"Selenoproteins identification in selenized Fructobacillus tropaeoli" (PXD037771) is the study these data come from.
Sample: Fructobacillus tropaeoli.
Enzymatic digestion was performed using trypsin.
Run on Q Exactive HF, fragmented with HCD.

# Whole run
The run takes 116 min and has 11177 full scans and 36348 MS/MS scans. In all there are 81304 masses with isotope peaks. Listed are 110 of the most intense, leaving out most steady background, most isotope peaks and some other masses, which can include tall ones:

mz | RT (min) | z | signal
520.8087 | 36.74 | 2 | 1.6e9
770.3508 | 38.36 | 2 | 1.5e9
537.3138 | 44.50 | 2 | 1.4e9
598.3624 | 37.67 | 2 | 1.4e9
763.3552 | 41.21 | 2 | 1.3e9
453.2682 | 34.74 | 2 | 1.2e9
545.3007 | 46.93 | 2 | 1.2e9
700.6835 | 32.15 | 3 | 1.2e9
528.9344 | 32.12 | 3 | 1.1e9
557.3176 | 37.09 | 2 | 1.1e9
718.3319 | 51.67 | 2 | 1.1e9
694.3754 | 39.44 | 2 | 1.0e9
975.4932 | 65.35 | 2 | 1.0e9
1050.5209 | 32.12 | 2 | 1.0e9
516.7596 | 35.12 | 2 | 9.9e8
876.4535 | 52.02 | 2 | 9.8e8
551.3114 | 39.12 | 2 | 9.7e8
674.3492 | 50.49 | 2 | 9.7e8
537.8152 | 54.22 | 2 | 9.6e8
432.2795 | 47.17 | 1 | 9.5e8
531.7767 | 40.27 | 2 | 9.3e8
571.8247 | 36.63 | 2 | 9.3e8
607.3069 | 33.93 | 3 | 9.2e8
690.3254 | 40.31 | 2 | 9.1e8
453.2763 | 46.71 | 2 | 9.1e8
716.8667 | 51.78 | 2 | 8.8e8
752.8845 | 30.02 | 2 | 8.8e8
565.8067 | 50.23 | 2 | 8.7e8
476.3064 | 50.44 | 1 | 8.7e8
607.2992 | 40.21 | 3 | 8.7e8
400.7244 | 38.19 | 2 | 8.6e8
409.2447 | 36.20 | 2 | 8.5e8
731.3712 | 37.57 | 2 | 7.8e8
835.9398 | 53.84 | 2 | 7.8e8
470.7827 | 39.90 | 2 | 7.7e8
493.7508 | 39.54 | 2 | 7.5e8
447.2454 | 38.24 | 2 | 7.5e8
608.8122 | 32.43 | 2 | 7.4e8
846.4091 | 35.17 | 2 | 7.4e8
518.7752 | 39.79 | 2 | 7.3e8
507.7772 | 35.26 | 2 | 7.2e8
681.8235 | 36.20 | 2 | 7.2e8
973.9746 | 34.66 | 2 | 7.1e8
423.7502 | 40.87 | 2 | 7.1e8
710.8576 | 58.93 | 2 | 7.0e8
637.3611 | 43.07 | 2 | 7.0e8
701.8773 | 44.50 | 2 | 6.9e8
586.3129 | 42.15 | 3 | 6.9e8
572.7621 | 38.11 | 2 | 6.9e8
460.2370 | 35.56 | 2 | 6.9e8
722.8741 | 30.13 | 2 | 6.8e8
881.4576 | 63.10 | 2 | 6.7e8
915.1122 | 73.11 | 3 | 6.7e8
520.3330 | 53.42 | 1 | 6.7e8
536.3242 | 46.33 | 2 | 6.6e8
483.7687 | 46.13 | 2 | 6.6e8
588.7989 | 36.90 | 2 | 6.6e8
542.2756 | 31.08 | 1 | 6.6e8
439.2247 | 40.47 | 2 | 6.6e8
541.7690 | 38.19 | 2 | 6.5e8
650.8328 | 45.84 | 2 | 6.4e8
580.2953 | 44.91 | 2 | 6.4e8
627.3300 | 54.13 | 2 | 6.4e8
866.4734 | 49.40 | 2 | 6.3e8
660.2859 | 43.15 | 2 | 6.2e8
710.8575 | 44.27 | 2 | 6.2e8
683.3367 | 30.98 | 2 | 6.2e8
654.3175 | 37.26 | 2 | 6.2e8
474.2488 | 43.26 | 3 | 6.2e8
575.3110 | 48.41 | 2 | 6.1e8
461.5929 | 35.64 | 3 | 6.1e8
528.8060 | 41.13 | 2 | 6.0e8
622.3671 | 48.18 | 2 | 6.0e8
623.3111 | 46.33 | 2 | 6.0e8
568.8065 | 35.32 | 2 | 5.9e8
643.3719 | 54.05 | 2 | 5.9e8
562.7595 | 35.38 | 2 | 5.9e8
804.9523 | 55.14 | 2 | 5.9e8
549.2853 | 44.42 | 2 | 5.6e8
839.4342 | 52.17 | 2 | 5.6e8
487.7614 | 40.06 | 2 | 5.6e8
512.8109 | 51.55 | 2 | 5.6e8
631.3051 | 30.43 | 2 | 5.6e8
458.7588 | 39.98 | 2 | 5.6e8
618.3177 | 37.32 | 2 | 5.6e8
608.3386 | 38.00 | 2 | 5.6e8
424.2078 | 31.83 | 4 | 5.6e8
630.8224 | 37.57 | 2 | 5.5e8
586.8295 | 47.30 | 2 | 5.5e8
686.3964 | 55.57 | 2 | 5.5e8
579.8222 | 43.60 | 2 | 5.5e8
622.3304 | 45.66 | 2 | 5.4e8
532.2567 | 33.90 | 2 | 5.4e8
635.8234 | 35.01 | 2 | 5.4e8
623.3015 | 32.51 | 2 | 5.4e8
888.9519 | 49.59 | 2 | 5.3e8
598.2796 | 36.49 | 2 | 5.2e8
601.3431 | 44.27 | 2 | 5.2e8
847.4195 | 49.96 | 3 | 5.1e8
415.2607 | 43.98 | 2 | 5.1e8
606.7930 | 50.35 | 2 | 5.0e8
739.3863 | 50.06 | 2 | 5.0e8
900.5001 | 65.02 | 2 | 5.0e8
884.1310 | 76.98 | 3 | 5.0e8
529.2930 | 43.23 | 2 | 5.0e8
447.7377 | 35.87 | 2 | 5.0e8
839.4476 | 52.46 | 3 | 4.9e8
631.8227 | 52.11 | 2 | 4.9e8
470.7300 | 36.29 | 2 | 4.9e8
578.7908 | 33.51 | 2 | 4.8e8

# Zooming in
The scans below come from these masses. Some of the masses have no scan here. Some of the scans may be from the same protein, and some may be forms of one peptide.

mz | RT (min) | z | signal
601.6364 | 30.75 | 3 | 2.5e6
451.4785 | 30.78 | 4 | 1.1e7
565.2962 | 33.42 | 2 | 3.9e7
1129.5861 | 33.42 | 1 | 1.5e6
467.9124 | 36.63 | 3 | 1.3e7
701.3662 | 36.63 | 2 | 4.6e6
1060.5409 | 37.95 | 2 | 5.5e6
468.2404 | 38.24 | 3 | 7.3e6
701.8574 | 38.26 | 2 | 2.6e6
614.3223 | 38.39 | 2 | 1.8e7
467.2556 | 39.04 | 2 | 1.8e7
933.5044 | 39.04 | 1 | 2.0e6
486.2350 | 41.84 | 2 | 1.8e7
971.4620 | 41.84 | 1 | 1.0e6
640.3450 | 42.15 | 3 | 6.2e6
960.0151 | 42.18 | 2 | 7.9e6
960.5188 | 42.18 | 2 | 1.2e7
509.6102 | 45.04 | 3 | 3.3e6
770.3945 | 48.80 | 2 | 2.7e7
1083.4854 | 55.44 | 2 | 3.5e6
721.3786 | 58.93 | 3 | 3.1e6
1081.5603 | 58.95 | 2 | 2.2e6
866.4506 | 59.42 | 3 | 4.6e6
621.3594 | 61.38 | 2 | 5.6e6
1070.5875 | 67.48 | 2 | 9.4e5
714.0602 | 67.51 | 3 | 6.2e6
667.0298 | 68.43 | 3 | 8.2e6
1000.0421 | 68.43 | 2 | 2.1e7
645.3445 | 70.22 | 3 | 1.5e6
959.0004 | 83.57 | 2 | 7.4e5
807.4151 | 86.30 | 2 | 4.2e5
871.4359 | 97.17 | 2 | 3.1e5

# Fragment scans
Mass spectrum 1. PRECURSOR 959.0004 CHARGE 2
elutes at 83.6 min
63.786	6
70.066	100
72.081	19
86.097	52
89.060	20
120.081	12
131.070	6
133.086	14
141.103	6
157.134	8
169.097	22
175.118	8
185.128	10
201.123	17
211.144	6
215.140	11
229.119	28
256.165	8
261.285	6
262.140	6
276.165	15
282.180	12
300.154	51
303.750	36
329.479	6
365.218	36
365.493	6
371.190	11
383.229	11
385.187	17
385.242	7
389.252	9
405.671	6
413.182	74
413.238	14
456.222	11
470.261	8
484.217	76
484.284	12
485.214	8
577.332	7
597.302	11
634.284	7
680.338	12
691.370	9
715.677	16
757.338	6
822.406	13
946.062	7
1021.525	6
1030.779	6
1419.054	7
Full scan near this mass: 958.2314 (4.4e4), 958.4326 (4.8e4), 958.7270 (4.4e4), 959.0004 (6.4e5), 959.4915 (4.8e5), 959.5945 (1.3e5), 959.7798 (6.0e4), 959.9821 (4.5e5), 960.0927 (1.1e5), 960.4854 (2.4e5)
Likeliest peptide: [-17.0265]-QGFPALTLANVMNSTLTR
ID confidence: near certain, 99%
Peaks accounted for: P immonium (70.07); V immonium (72.08); L/I immonium (86.10); F immonium (120.08); int PA-CO (141.10); int AL-CO (157.13); int PA (169.10); y1 (175.12); int AL (185.13); int LT (215.14); y2 (276.17); int PAL (282.18); int PALT (383.23); a4 (385.19); y3 (389.25); b4 (413.18); a5 (456.22); b5 (484.22); y5 (577.33); b6 (597.30); b7-H2O (680.34); y6 (691.37); y7 (822.41)

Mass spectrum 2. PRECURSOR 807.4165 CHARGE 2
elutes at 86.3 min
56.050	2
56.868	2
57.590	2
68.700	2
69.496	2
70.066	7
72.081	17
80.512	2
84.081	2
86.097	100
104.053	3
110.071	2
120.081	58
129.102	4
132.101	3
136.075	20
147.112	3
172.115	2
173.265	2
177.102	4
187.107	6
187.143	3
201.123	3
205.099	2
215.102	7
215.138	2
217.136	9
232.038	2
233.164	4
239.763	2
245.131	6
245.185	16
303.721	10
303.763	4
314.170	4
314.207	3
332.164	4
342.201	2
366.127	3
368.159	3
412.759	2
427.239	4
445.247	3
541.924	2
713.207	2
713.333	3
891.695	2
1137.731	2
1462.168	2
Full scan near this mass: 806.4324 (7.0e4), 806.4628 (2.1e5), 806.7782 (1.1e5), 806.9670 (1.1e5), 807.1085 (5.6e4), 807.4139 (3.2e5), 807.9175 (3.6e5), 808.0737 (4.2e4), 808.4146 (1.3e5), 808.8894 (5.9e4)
Likeliest peptide: MISLLGDNSAYGFLL
ID confidence: likely, 65%
Peaks accounted for: L/I immonium (86.10); M immonium (104.05); F immonium (120.08); y1 (132.10); Y immonium (136.08); int IS (201.12); a2 (217.14); b2 (245.13); y2 (245.19); int ISL (314.21); b3 (332.16); int YGF (368.16); b4-H2O (427.24); b4 (445.25)

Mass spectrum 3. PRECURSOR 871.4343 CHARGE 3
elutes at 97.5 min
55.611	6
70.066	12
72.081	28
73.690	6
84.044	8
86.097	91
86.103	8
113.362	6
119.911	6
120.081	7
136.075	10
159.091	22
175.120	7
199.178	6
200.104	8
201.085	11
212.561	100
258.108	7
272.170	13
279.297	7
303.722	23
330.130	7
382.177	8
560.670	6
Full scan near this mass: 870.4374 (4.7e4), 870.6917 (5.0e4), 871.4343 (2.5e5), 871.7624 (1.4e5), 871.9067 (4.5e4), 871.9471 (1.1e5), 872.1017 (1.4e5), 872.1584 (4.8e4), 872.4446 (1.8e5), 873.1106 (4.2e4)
Likeliest peptide: unknown

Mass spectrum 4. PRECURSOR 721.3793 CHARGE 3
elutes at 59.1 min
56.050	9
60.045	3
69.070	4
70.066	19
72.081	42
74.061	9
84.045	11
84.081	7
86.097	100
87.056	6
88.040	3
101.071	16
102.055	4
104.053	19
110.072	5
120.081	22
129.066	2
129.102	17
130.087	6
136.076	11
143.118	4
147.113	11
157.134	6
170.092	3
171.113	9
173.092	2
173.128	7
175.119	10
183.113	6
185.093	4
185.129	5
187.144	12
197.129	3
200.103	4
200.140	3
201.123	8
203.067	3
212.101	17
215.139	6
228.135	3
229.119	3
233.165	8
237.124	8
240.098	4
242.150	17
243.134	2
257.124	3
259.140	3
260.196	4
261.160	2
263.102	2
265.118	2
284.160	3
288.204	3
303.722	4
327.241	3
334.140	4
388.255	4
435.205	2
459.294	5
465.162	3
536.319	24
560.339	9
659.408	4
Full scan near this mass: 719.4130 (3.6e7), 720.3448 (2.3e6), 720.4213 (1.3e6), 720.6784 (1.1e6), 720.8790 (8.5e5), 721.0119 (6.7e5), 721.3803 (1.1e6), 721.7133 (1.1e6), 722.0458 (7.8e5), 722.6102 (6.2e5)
Likeliest peptide: TLNGQTVDSSMIQQVTAQLK
ID confidence: very likely, 90%
Peaks accounted for: S immonium (60.05); V immonium (72.08); y1^2+ (74.06); Q-NH3 immonium (84.05); K-NH3 immonium (84.08); L/I immonium (86.10); N immonium (87.06); D immonium (88.04); Q immonium (101.07); M immonium (104.05); y1-H2O (129.10); y1-NH3 (130.09); y1 (147.11); int TA (173.09); int TV-CO (173.13); int TV-H2O (183.11); a2 (187.14); b2-H2O (197.13); int AQ (200.10); int LN-CO (200.14); int TV (201.12); int DS (203.07); b2 (215.14); int LN (228.14); int IQ (242.15); int QQ (257.12); y2 (260.20); y3 (388.26); y4 (459.29); y5 (560.34); y6 (659.41)

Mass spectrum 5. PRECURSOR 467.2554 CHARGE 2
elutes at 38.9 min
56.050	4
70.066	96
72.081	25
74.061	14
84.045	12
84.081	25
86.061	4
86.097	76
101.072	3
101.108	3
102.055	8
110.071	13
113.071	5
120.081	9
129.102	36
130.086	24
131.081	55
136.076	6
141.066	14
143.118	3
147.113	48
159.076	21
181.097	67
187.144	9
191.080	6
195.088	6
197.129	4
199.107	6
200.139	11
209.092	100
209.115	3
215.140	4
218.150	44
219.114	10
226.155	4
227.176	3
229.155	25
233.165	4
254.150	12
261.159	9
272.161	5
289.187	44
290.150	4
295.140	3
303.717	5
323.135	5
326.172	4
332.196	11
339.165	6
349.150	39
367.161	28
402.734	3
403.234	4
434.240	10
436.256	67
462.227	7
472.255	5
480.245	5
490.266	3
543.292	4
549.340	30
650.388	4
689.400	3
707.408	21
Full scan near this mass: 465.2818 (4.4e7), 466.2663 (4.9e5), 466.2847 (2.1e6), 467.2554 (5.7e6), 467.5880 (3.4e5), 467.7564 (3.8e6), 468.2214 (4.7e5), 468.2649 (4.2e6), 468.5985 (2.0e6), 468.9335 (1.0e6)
Likeliest peptide: EPGTLFAAK
ID confidence: near certain, 99%
Peaks accounted for: P immonium (70.07); T immonium (74.06); E-H2O immonium (84.05); K-NH3 immonium (84.08); L/I immonium (86.10); K immonium (101.11); a1 (102.06); F immonium (120.08); y1-H2O (129.10); y1-NH3 (130.09); int GT-CO (131.08); int GT-H2O (141.07); y1 (147.11); int GT (159.08); int TL-CO (187.14); int TL-H2O (197.13); a2 (199.11); y2-H2O (200.14); b2-H2O (209.09); int TL (215.14); y2 (218.15); int FA (219.11); int LF-CO (233.17); int LF (261.16); y3-NH3 (272.16); y3 (289.19); int FAA (290.15); int LFA (332.20); b4-H2O (367.16); y8^2+ (402.73); int LFAA (403.23); y4 (436.26); b5-H2O (480.25); y5 (549.34); y6 (650.39); y7-H2O (689.40); y7 (707.41)

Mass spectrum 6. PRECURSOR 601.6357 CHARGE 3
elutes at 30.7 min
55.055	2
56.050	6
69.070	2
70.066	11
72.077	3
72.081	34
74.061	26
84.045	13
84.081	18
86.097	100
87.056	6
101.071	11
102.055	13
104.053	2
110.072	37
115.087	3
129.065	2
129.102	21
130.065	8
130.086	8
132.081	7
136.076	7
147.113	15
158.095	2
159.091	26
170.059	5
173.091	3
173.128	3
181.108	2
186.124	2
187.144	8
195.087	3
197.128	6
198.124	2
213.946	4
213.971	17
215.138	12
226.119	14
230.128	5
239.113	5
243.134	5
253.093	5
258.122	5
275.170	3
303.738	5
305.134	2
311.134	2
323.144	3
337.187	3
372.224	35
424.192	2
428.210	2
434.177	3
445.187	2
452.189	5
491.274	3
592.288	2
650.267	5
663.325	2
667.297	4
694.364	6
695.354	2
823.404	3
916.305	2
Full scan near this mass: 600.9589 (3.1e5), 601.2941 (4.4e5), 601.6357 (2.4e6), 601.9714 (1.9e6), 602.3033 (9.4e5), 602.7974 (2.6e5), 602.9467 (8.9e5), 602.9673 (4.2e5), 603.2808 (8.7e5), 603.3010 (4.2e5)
Likeliest peptide: WATHGNVTIENAHPQK
ID confidence: very likely, 90%
Peaks accounted for: P immonium (70.07); V immonium (72.08); y1^2+ (74.06); E-H2O immonium (84.05); K-NH3 immonium (84.08); L/I immonium (86.10); N immonium (87.06); Q immonium (101.07); E immonium (102.06); H immonium (110.07); y1-H2O (129.10); y1-NH3 (130.09); y1 (147.11); W immonium (159.09); int AT (173.09); int TI-CO (187.14); int HG (195.09); int TI-H2O (197.13); int PQ-CO (198.12); int TI (215.14); int PQ (226.12); a2 (230.13); int TH (239.11); int IE (243.13); b2 (258.12); y2 (275.17); int NAH (323.14); y3 (372.22); int ENAH (452.19); y4-H2O (491.27); b6-NH3 (650.27); b6 (667.30); y6 (694.36); y7 (823.40)

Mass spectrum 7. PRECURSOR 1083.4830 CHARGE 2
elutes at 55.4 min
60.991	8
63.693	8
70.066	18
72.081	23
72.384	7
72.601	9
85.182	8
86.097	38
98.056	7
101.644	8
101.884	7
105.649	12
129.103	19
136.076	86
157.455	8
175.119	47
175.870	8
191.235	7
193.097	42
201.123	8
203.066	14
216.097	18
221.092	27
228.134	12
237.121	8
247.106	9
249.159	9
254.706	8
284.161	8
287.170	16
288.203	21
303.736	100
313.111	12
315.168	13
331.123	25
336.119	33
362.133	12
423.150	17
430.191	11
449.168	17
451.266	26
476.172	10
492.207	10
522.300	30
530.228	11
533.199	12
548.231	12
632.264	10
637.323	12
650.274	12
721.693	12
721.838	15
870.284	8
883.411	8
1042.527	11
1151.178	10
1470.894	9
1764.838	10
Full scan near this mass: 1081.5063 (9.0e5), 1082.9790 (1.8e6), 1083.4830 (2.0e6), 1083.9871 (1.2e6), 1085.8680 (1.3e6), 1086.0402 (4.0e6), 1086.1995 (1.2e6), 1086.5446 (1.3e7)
Likeliest peptide: GYDSAGVYLMDNAGNDAYIR picked at isotope +1
ID confidence: very likely, 85%
Peaks accounted for: V immonium (72.08); L/I immonium (86.10); Y immonium (136.08); y1 (175.12); a2 (193.10); int DS (203.07); int SAG (216.10); b2 (221.09); int AGV (228.13); y2 (288.20); int SAGV (315.17); int DSAG (331.12); b3 (336.12); b4 (423.15); y3 (451.27); b5-H2O (476.17); y4 (522.30); b6-H2O (533.20); b7-H2O (632.26); y5 (637.32); b7 (650.27)

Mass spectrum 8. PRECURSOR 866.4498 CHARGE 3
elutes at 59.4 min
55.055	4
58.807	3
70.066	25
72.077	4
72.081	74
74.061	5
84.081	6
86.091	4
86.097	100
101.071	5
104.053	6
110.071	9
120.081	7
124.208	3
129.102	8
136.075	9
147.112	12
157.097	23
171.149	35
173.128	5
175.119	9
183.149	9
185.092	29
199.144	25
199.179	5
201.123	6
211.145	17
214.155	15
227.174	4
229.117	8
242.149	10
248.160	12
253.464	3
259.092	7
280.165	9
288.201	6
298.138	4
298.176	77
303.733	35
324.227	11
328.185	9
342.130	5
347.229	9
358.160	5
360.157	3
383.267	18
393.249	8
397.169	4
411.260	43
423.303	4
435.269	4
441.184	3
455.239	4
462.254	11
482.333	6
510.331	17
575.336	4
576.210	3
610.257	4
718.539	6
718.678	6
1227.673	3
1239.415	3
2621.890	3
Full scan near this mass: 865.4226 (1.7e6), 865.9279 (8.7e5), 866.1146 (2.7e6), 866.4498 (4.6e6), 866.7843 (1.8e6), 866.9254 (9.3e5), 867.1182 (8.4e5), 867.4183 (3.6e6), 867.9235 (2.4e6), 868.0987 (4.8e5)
Likeliest peptide: SPLLVGVSDHGNVVTSDAAAMIDVTK picked at isotope +1
ID confidence: very likely, 90%
Peaks accounted for: P immonium (70.07); V immonium (72.08); y1^2+ (74.06); K-NH3 immonium (84.08); L/I immonium (86.10); M immonium (104.05); H immonium (110.07); y1-H2O (129.10); y1 (147.11); a2 (157.10); int VV-CO (171.15); int VT-CO (173.13); int PL-CO (183.15); b2 (185.09); int VV (199.14); int LL-CO (199.18); int VT (201.12); int PL (211.15); int LL (227.17); int ID (229.12); y2 (248.16); b3-H2O (280.17); b3 (298.18); int PLL (324.23); int IDV (328.19); y3 (347.23); int MID (360.16); a4 (383.27); b4-H2O (393.25); b4 (411.26); y4 (462.25); a5 (482.33); b5 (510.33); y5 (575.34)

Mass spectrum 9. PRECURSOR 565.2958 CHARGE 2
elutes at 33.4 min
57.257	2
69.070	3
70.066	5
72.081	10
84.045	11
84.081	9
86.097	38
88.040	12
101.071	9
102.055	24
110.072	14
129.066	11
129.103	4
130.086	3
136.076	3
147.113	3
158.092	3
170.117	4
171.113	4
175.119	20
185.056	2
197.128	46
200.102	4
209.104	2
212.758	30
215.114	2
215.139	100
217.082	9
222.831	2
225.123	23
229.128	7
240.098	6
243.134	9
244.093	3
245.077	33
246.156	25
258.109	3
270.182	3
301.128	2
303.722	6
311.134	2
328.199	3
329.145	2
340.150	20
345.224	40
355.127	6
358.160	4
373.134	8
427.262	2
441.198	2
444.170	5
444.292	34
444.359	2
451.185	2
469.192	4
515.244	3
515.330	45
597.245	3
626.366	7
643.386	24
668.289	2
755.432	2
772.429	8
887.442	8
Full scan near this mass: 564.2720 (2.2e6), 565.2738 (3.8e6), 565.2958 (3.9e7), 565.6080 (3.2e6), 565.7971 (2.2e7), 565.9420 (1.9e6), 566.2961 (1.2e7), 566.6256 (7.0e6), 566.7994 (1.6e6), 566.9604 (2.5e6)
Likeliest peptide: EIDEQAVVAR
ID confidence: near certain, 99%
Peaks accounted for: V immonium (72.08); E-H2O immonium (84.05); L/I immonium (86.10); D immonium (88.04); Q immonium (101.07); a1 (102.06); y1-NH3 (158.09); int AV (171.11); y1 (175.12); int QA (200.10); a2 (215.14); int DE-CO (217.08); b2-H2O (225.12); y2-NH3 (229.13); int EQ-H2O (240.10); b2 (243.13); int DE (245.08); y2 (246.16); int EQ (258.11); int AVV (270.18); int EQA-H2O (311.13); y3-NH3 (328.20); int EQA (329.15); b3-H2O (340.15); y3 (345.22); int DEQ-H2O (355.13); b3 (358.16); int DEQ (373.13); y4-NH3 (427.26); int DEQA (444.17); y4 (444.29); b4-H2O (469.19); y5 (515.33); b5-H2O (597.25); y6-NH3 (626.37); y6 (643.39); b6-H2O (668.29); y7 (772.43)

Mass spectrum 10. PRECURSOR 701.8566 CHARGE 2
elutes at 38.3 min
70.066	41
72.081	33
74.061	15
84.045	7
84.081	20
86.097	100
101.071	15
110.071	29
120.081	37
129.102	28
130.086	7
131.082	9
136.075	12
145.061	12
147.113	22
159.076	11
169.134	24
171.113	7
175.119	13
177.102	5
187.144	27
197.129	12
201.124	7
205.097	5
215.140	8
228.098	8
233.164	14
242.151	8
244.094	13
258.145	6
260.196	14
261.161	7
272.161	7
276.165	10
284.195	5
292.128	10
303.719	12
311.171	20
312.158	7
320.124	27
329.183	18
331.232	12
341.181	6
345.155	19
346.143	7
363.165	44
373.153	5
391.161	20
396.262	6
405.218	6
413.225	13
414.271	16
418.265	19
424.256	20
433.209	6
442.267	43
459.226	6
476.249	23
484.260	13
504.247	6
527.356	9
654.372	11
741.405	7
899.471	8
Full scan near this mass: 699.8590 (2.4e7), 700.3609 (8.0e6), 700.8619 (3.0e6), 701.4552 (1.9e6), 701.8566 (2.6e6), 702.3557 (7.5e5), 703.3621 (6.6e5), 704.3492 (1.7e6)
Likeliest peptide: AN[+0.9840]GFIGTSGIAHTR
ID confidence: very likely, 90%
Peaks accounted for: T immonium (74.06); L/I immonium (86.10); H immonium (110.07); F immonium (120.08); a2 (159.08); y1 (175.12); int GIA (242.15); b3 (244.09); int SGI (258.15); int IGT (272.16); y2 (276.17); int N[+0.9840]GF (320.12); int SGIA (329.18); a4 (363.17); b4-H2O (373.15); b4 (391.16); y3 (413.23); int N[+0.9840]GFI (433.21); a5 (476.25); y4 (484.26); b5 (504.25); y6 (654.37); y7 (741.41); y9 (899.47)

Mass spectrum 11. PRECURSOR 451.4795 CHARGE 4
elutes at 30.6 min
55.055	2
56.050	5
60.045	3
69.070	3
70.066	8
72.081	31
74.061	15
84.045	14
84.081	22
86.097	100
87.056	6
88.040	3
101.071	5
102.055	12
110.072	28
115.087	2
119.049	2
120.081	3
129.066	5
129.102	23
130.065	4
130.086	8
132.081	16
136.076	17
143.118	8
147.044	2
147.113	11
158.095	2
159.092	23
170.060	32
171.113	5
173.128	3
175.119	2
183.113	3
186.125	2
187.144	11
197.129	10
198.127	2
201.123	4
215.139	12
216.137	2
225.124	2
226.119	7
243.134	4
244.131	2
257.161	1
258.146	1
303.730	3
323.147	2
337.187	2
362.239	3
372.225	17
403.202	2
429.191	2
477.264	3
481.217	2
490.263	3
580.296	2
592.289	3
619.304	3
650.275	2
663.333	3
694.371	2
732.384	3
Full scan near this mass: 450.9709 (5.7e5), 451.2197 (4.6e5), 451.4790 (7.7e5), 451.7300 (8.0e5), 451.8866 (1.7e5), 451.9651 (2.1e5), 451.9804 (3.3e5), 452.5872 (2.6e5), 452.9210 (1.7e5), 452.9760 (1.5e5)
Same neutral mass as scan 6, at another charge and at about the same time. Shared peaks include that scan's y1, y1^2+, y3 and y6.
Likeliest peptide: WATHGNVTIENAHPQK
ID confidence: toss-up, 60%
Peaks accounted for: P immonium (70.07); V immonium (72.08); y1^2+ (74.06); E-H2O immonium (84.05); K-NH3 immonium (84.08); L/I immonium (86.10); N immonium (87.06); Q immonium (101.07); E immonium (102.06); H immonium (110.07); y1-H2O (129.10); y1-NH3 (130.09); y1 (147.11); W immonium (159.09); int VT-CO (173.13); int VT-H2O (183.11); int TI-CO (187.14); int TI-H2O (197.13); int VT (201.12); int TI (215.14); int IE-H2O (225.12); int PQ (226.12); int IE (243.13); y2-H2O (257.16); y2-NH3 (258.15); int NAH (323.15); y3 (372.23); y7-H2O^2+ (403.20); b6-NH3 (650.28); y6 (694.37)

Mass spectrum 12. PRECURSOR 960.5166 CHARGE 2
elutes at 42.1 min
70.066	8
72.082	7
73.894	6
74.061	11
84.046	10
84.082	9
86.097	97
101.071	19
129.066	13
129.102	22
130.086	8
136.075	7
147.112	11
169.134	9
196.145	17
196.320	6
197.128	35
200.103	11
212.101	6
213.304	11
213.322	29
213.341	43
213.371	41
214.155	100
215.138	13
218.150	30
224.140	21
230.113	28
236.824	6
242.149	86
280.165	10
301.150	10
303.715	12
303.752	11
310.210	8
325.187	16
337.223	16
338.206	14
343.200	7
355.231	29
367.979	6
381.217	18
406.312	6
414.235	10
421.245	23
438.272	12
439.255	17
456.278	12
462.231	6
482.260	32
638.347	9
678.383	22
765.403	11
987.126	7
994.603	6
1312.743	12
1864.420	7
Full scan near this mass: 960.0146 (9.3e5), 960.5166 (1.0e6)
Likeliest peptide: QIITQASQQGVSPVTYAK picked at isotope +1
ID confidence: near certain, 99%
Peaks accounted for: P immonium (70.07); V immonium (72.08); T immonium (74.06); Q-NH3 immonium (84.05); K-NH3 immonium (84.08); L/I immonium (86.10); a1 (101.07); y1-H2O (129.10); y1-NH3 (130.09); Y immonium (136.08); y1 (147.11); int PV-CO (169.13); int PV (197.13); int QA (200.10); int TQ-H2O (212.10); a2 (214.16); int IT (215.14); y2 (218.15); b2-H2O (224.14); int TQ (230.11); b2 (242.15); int TQA (301.15); b3-H2O (337.22); b3-NH3 (338.21); b3 (355.23); y3 (381.22); int ITQA (414.24); b4-H2O (438.27); b4-NH3 (439.26); b4 (456.28); y4 (482.26); b6-NH3 (638.35); y6 (678.38); y7 (765.40)

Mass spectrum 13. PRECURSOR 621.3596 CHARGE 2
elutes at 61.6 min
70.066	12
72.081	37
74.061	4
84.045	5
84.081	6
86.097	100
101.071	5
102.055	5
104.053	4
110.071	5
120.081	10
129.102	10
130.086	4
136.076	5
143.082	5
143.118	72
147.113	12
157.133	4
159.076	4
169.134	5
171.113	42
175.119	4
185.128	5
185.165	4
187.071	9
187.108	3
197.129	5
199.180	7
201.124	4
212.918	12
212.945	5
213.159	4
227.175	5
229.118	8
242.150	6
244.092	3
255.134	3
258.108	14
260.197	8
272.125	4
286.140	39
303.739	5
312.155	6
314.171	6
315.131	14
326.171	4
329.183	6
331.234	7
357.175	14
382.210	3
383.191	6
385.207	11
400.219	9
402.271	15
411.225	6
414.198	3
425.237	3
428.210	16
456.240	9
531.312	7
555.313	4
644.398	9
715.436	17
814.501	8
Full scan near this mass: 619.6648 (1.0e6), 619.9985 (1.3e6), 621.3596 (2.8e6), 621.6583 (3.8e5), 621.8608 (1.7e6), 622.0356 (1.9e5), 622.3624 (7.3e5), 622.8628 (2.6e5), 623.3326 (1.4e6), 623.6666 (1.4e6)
Likeliest peptide: GLDAAVALEAALK
ID confidence: near certain, 99%
Peaks accounted for: V immonium (72.08); E-H2O immonium (84.05); K-NH3 immonium (84.08); L/I immonium (86.10); E immonium (102.06); y1-H2O (129.10); y1-NH3 (130.09); int AA (143.08); a2 (143.12); y1 (147.11); int AL-CO (157.13); int DA-CO (159.08); b2 (171.11); int AL (185.13); int DA (187.07); int LD-CO (201.12); int LD (229.12); int AAV (242.15); int DAA (258.11); y2 (260.20); int EAA (272.13); b3 (286.14); int ALE (314.17); a4 (329.18); y3 (331.23); b4 (357.18); int ALEA (385.21); a5 (400.22); y4 (402.27); b5 (428.21); y5 (531.31); y6 (644.40); y7 (715.44); y8 (814.50)

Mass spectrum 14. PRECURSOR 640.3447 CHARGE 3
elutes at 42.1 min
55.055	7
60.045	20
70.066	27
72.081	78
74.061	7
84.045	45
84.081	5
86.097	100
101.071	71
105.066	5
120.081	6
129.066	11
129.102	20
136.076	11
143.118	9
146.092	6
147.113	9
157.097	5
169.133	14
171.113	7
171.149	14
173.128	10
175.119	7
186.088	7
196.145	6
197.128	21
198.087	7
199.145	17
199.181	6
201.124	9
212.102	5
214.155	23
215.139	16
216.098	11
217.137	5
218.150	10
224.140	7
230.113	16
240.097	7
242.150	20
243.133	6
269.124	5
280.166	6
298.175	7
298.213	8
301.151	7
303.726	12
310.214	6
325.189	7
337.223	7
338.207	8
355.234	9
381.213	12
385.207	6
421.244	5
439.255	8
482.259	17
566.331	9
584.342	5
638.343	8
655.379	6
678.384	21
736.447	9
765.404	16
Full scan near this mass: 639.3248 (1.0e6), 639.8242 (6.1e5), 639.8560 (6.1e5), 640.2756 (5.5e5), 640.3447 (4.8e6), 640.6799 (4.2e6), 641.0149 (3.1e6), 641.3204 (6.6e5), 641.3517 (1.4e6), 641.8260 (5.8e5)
Likeliest peptide: QIITQASQQGVSPVTYAK
ID confidence: near certain, 99%
Peaks accounted for: S immonium (60.05); P immonium (70.07); V immonium (72.08); y1^2+ (74.06); Q-NH3 immonium (84.05); K-NH3 immonium (84.08); L/I immonium (86.10); a1 (101.07); y1-H2O (129.10); Y immonium (136.08); y1 (147.11); int GV (157.10); int PV-CO (169.13); int QG (186.09); int PV (197.13); int SQ-H2O (198.09); y2-NH3 (201.12); int TQ-H2O (212.10); a2 (214.16); int IT (215.14); int SQ (216.10); y2 (218.15); b2-H2O (224.14); int TQ (230.11); b2 (242.15); int PVT-H2O (280.17); int PVT (298.18); int TQA (301.15); b3-H2O (337.22); b3-NH3 (338.21); b3 (355.23); y3 (381.21); int SPVT (385.21); b4-NH3 (439.26); y4 (482.26); b5-H2O (566.33); b5 (584.34); b6-NH3 (638.34); b6 (655.38); y6 (678.38); y7 (765.40)

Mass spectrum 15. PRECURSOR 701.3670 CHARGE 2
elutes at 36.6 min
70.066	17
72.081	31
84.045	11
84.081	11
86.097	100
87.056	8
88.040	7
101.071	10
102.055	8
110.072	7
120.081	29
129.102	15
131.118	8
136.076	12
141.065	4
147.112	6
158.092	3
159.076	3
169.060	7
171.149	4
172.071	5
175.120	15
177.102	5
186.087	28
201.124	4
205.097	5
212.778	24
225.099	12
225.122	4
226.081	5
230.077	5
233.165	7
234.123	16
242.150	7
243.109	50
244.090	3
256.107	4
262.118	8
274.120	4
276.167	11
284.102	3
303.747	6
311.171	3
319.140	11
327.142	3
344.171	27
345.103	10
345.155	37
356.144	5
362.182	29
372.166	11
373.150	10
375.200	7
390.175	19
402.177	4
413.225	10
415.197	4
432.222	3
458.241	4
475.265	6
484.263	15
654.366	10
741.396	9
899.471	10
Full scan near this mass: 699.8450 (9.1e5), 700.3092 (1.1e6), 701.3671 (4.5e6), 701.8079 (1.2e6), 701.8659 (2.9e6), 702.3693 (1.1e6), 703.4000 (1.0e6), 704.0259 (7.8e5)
Compared with scan 10, this peptide measures about 0.98 Da lighter. The peaks in common include scan 10's y1, y2, y3, y4, y6, y7 and y9. Moved by the same mass: scan 10's b3 to 243.11, b4 to 390.18.
Likeliest peptide: ANGFIGTSGIAHTR
ID confidence: near certain, 99%
Peaks accounted for: L/I immonium (86.10); N immonium (87.06); H immonium (110.07); F immonium (120.08); int GT-H2O (141.07); a2 (158.09); int GT (159.08); b2-NH3 (169.06); int NG (172.07); y1 (175.12); int GF-CO (177.10); b2 (186.09); int GF (205.10); b3-H2O (225.10); b3-NH3 (226.08); int GIA (242.15); b3 (243.11); y2 (276.17); int NGF (319.14); a4 (362.18); b4-H2O (372.17); b4-NH3 (373.15); int GFIG (375.20); b4 (390.18); y3 (413.23); int NGFI (432.22); y4 (484.26); y6 (654.37); y7 (741.40); y9 (899.47)

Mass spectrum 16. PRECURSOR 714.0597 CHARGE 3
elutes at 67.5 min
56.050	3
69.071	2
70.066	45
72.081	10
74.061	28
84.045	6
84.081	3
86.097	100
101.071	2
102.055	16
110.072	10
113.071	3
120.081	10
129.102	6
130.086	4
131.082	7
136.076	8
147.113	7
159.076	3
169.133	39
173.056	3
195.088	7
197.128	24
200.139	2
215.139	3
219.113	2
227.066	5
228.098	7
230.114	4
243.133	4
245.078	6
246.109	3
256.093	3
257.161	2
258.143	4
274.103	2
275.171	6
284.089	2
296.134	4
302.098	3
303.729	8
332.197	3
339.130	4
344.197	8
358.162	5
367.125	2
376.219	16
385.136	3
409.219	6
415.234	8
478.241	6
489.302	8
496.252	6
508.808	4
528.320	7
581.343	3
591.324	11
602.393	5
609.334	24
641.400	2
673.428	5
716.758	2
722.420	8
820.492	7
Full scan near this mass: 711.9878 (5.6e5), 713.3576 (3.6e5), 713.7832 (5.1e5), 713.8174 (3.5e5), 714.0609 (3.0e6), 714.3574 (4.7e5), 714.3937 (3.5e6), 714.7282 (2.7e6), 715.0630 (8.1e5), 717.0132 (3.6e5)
Likeliest peptide: HGTISLIEDGTPVFALLTQK
ID confidence: near certain, 99%
Peaks accounted for: P immonium (70.07); V immonium (72.08); y1^2+ (74.06); E-H2O immonium (84.05); K-NH3 immonium (84.08); L/I immonium (86.10); Q immonium (101.07); E immonium (102.06); H immonium (110.07); F immonium (120.08); y1-H2O (129.10); y1-NH3 (130.09); int GT-CO (131.08); y1 (147.11); int GT (159.08); int PV-CO (169.13); int DG (173.06); b2 (195.09); int PV (197.13); int TI (215.14); int FA (219.11); int ED-H2O (227.07); int TQ (230.11); int IE (243.13); int ED (245.08); int DGT-H2O (256.09); y2-H2O (257.16); y2-NH3 (258.14); int DGT (274.10); y2 (275.17); int EDG-H2O (284.09); b3 (296.13); int EDG (302.10); int FAL (332.20); int PVF (344.20); int IED (358.16); y3 (376.22); b4 (409.22); int PVFA (415.23); b5-H2O (478.24); y4 (489.30); b5 (496.25); y9^2+ (508.81); int PVFAL (528.32); a6 (581.34); b6-H2O (591.32); y5 (602.39); b6 (609.33); int PVFALL (641.40); y6 (673.43); b7 (722.42); y7 (820.49)

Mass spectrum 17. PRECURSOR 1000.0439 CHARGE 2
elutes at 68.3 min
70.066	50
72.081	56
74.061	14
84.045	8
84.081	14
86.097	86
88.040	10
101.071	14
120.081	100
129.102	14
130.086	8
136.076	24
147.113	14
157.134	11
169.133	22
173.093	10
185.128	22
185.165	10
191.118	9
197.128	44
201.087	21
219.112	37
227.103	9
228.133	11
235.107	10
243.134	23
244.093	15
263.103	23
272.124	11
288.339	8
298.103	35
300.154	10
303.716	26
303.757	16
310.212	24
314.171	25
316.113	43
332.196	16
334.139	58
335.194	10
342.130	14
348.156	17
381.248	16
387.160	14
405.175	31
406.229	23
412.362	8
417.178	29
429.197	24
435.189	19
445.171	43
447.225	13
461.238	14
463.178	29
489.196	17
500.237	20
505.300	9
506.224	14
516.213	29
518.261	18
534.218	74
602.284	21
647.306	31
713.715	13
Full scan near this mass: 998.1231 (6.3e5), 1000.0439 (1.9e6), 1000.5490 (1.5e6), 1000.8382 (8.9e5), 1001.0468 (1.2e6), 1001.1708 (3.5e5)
Likeliest peptide: EADFALPVLAGPEIAVASTK
ID confidence: very likely, 90%
Peaks accounted for: P immonium (70.07); V immonium (72.08); T immonium (74.06); E-H2O immonium (84.05); K-NH3 immonium (84.08); L/I immonium (86.10); D immonium (88.04); F immonium (120.08); y1-H2O (129.10); y1-NH3 (130.09); y1 (147.11); int AL-CO (157.13); int PV-CO (169.13); a2 (173.09); int AL (185.13); int FA-CO (191.12); int PV (197.13); b2 (201.09); int FA (219.11); int PE (227.10); int DF-CO (235.11); int EI (243.13); int DF (263.10); b3-H2O (298.10); int LPV (310.21); int EIA (314.17); b3 (316.11); int FAL (332.20); int ADF (334.14); y3 (335.19); int ALPV (381.25); int ADFA (405.18); y4 (406.23); a4 (435.19); b4-H2O (445.17); int DFAL (447.23); b4 (463.18); y5 (505.30); a5 (506.22); b5-H2O (516.21); b5 (534.22); b6 (647.31)

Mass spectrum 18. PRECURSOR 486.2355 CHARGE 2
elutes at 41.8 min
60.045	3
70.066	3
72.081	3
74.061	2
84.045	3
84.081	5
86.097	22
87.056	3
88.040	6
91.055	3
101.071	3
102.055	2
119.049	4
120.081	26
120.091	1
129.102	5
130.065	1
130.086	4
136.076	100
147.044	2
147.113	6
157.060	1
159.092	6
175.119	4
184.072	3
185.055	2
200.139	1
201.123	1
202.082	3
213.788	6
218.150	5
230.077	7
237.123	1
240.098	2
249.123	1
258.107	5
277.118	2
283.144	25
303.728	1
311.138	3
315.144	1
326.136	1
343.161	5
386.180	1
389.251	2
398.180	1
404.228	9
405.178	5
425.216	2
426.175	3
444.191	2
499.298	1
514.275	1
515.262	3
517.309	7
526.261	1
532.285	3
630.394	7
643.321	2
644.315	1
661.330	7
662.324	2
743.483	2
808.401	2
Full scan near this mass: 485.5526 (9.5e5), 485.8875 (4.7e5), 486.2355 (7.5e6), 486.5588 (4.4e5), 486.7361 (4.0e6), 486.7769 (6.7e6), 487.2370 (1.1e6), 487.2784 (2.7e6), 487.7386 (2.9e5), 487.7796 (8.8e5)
Likeliest peptide: YFEQWAK
ID confidence: near certain, 99%
Peaks accounted for: E-H2O immonium (84.05); K-NH3 immonium (84.08); Q immonium (101.07); E immonium (102.06); F immonium (120.08); y1-H2O (129.10); y1-NH3 (130.09); Y immonium (136.08); y1 (147.11); W immonium (159.09); y2-H2O (200.14); y2-NH3 (201.12); y2 (218.15); int EQ-H2O (240.10); int FE-CO (249.12); int EQ (258.11); int FE (277.12); a2 (283.14); b2 (311.14); int QW (315.14); int QWA (386.18); y3 (404.23); int FEQ (405.18); y4-H2O (514.28); y4-NH3 (515.26); y4 (532.29); y5-H2O (643.32); y5 (661.33); y6 (808.40)
Probable second peptide in the scan: NDLIQTIR [z=2] - y1 (175.12); b2 (230.08); b3 (343.16); y3 (389.25); y4 (517.31); y5 (630.39)

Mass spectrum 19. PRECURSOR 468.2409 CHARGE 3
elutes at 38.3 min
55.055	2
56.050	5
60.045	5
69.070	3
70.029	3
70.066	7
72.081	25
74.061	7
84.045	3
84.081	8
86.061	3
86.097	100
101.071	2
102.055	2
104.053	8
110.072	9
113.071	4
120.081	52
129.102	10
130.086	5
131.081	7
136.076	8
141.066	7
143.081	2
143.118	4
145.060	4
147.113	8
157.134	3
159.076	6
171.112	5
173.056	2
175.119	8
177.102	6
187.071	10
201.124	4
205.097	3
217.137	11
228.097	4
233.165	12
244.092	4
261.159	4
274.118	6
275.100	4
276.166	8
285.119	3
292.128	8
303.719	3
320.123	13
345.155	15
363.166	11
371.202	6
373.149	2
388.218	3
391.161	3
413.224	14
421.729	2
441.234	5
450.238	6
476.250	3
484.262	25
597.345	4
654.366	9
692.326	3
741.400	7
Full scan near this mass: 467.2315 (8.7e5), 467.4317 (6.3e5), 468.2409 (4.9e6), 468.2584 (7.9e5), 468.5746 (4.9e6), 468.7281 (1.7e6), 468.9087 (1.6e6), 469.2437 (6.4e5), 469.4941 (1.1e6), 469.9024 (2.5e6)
Same neutral mass as scan 10, in a different charge state and at about the same time. Recurring here: scan 10's b3, b4, y1, y2, y3, y4, y6 and y7.
Likeliest peptide: AN[+0.9840]GFIGTSGIAHTR
ID confidence: near certain, 98%
Peaks accounted for: S immonium (60.05); T immonium (74.06); L/I immonium (86.10); H immonium (110.07); F immonium (120.08); int IG-CO (143.12); int SG (145.06); a2 (159.08); int IG (171.11); int N[+0.9840]G (173.06); y1 (175.12); int GF-CO (177.10); b2 (187.07); int GF (205.10); int FI-CO (233.17); b3 (244.09); int FI (261.16); y2 (276.17); int N[+0.9840]GF (320.12); a4 (363.17); y7^2+ (371.20); b4-H2O (373.15); b4 (391.16); y3 (413.22); y8^2+ (421.73); y9-H2O^2+ (441.23); y9^2+ (450.24); y4 (484.26); y5 (597.35); y6 (654.37); y7 (741.40)

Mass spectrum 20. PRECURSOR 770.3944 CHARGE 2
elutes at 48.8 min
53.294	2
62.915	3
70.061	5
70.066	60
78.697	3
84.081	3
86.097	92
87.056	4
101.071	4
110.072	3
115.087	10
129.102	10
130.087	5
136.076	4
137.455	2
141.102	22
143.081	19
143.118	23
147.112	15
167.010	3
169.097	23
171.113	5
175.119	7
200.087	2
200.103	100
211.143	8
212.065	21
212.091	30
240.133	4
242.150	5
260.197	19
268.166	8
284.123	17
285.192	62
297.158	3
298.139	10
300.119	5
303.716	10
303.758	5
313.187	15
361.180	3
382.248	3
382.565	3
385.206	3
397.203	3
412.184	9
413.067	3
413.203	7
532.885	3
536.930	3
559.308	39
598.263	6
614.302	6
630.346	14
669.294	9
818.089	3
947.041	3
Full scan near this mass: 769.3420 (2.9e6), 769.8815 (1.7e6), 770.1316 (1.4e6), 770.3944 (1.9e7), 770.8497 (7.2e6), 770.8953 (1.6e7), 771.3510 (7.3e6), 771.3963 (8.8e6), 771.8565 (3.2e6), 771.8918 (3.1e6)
Likeliest peptide: AAGLPADQWAPSDIK
ID confidence: near certain, 99%
Peaks accounted for: P immonium (70.07); K-NH3 immonium (84.08); L/I immonium (86.10); Q immonium (101.07); a2 (115.09); y1-H2O (129.10); y1-NH3 (130.09); int PA-CO (141.10); b2 (143.08); int GL-CO (143.12); y1 (147.11); int PA (169.10); int GL (171.11); b3 (200.10); int LP (211.14); int AGL (242.15); y2 (260.20); int GLP (268.17); int PAD (284.12); a4 (285.19); int PSD (300.12); b4 (313.19); int PADQ (412.18); int PSDI (413.20); y5 (559.31); int PADQW (598.26); y11^2+ (614.30); y6 (630.35); int PADQWA (669.29)

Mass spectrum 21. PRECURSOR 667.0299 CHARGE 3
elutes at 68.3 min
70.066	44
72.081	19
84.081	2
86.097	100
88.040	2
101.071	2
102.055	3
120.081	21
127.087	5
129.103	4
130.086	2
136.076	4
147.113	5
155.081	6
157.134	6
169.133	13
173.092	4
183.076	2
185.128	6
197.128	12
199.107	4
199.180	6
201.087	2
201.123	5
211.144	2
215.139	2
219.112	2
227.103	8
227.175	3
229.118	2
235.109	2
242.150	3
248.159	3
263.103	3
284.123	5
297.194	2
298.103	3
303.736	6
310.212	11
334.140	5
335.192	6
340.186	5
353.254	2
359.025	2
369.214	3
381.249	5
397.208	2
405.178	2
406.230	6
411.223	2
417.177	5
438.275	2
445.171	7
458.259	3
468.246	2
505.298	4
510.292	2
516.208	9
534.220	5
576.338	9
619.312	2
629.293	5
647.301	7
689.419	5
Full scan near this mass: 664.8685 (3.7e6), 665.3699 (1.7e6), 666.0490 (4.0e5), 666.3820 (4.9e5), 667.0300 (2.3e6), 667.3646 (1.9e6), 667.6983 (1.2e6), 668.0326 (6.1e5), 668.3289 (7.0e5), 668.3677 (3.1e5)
Same neutral mass as scan 17, at another charge and at about the same time. Shared peaks include that scan's b2, b5, b6, y1, y3, y4 and y5.
Likeliest peptide: EADFALPVLAGPEIAVASTK
ID confidence: near certain, 99%
Peaks accounted for: P immonium (70.07); V immonium (72.08); K-NH3 immonium (84.08); L/I immonium (86.10); D immonium (88.04); a1 (102.06); F immonium (120.08); int GP-CO (127.09); y1-H2O (129.10); y1-NH3 (130.09); y1 (147.11); int GP (155.08); int AL-CO (157.13); int PV-CO (169.13); a2 (173.09); b2-H2O (183.08); int AL (185.13); int PV (197.13); int PE-CO (199.11); b2 (201.09); int LP (211.14); int FA (219.11); int PE (227.10); int DF-CO (235.11); int LAG (242.15); y2 (248.16); int DF (263.10); int GPE (284.12); b3-H2O (298.10); int LPV (310.21); int ADF (334.14); y3 (335.19); int PEI (340.19); int ALPV (381.25); int GPEI (397.21); int ADFA (405.18); y4 (406.23); int PEIA (411.22); b4-H2O (445.17); y9^2+ (458.26); y5 (505.30); int PEIAV (510.29); b5-H2O (516.21); b5 (534.22); y6 (576.34); a6 (619.31); b6-H2O (629.29); b6 (647.30); y7 (689.42)

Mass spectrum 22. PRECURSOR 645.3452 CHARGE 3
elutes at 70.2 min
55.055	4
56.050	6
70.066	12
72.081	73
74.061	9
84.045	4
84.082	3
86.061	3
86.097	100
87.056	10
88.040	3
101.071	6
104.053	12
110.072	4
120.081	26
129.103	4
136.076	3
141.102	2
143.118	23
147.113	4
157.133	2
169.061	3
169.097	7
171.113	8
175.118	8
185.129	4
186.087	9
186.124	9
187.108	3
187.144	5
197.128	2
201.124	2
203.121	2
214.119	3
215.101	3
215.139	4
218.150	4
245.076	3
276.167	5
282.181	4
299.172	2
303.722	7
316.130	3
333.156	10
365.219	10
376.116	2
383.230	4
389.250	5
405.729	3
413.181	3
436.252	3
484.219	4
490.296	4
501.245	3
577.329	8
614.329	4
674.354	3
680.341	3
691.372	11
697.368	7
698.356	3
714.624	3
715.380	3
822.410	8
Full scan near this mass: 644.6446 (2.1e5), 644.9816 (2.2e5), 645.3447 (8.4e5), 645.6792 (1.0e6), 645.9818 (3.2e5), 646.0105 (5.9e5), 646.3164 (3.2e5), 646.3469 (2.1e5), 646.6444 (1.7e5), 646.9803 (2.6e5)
Relative to scan 1, the neutral mass is about 17.03 Da heavier. Recurring here: that scan's y1, y2, y3, y5, y6 and y7. Moved by the same mass: that scan's b5 to 501.25, b6 to 614.33.
Likeliest peptide: QGFPALTLANVMNSTLTR
ID confidence: near certain, 99%
Peaks accounted for: P immonium (70.07); V immonium (72.08); T immonium (74.06); Q-NH3 immonium (84.05); L/I immonium (86.10); N immonium (87.06); a1 (101.07); M immonium (104.05); F immonium (120.08); int PA-CO (141.10); int AL-CO (157.13); b2-NH3 (169.06); int PA (169.10); y1 (175.12); int AL (185.13); b2 (186.09); y3-H2O^2+ (186.12); int LT-CO (187.14); int LT-H2O (197.13); int NV (214.12); int LT (215.14); y2 (276.17); int PAL (282.18); int LAN (299.17); b3-NH3 (316.13); b3 (333.16); int PALT (383.23); y3 (389.25); b4-NH3 (413.18); b5-NH3 (484.22); y4 (490.30); b5 (501.25); y5 (577.33); b6 (614.33); y6 (691.37); b7-H2O (697.37); b7-NH3 (698.36); b7 (715.38); y7 (822.41)

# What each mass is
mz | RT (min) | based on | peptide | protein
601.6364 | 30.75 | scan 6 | WATHGNVTIENAHPQK | glmS
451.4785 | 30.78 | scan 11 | WATHGNVTIENAHPQK (uncertain) | glmS, if the peptide is right
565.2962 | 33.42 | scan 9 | EIDEQAVVAR | glmS
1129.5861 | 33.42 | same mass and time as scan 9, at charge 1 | EIDEQAVVAR | glmS
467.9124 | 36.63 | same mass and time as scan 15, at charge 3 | ANGFIGTSGIAHTR | glmS
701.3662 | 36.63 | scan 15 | ANGFIGTSGIAHTR | glmS
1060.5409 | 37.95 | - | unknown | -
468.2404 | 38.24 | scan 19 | AN[+0.9840]GFIGTSGIAHTR | glmS
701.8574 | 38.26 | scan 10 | AN[+0.9840]GFIGTSGIAHTR | glmS
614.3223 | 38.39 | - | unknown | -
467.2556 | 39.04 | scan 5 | EPGTLFAAK | glmS
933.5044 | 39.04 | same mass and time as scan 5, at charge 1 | EPGTLFAAK | glmS
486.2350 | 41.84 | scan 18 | YFEQWAK | glmS
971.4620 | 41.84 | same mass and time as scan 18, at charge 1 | YFEQWAK | glmS
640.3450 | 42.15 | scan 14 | QIITQASQQGVSPVTYAK | Lipoprotein (A0ABN9YNS7)
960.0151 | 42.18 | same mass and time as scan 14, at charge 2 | QIITQASQQGVSPVTYAK | Lipoprotein (A0ABN9YNS7)
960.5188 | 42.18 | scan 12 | QIITQASQQGVSPVTYAK picked at isotope +1 | Lipoprotein (A0ABN9YNS7)
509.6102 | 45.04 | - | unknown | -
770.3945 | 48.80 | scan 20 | AAGLPADQWAPSDIK | Lipoprotein (A0ABN9YNS7)
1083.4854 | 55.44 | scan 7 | GYDSAGVYLMDNAGNDAYIR picked at isotope +1 | glmS
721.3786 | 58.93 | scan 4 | TLNGQTVDSSMIQQVTAQLK | Lipoprotein (A0ABN9YNS7)
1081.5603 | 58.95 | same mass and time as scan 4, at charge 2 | TLNGQTVDSSMIQQVTAQLK | Lipoprotein (A0ABN9YNS7)
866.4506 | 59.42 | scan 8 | SPLLVGVSDHGNVVTSDAAAMIDVTK picked at isotope +1 | glmS
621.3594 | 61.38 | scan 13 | GLDAAVALEAALK | glmS
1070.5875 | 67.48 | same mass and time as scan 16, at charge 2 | HGTISLIEDGTPVFALLTQK | glmS
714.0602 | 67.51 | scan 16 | HGTISLIEDGTPVFALLTQK | glmS
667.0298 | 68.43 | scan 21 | EADFALPVLAGPEIAVASTK | glmS
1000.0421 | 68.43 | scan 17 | EADFALPVLAGPEIAVASTK | glmS
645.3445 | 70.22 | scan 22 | QGFPALTLANVMNSTLTR | glmS
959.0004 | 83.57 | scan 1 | [-17.0265]-QGFPALTLANVMNSTLTR | glmS
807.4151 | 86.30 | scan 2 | MISLLGDNSAYGFLL (uncertain) | glmS, if the peptide is right
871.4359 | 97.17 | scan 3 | unknown | -

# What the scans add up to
- Scans 1, 5, 6, 7, 8, 9, 10, 13, 15, 16, 17, 18, 19, 21 and 22: 11 peptides of Glutamine--fructose-6-phosphate aminotransferase [isomerizing] (glmS, A0A3F3GXZ2). These scans cover residues 28-47, 61-90, 170-178, 181-206, 260-269, 317-323, 369-406, 470-482 and 501-520 of its 601 residues. Scans 2 and 11 may belong here too.
- Scans 4, 12, 14 and 20: 3 peptides of Lipoprotein (R53137_KAKDMLNK_00468, A0ABN9YNS7). These scans cover residues 96-148 of its 153 residues.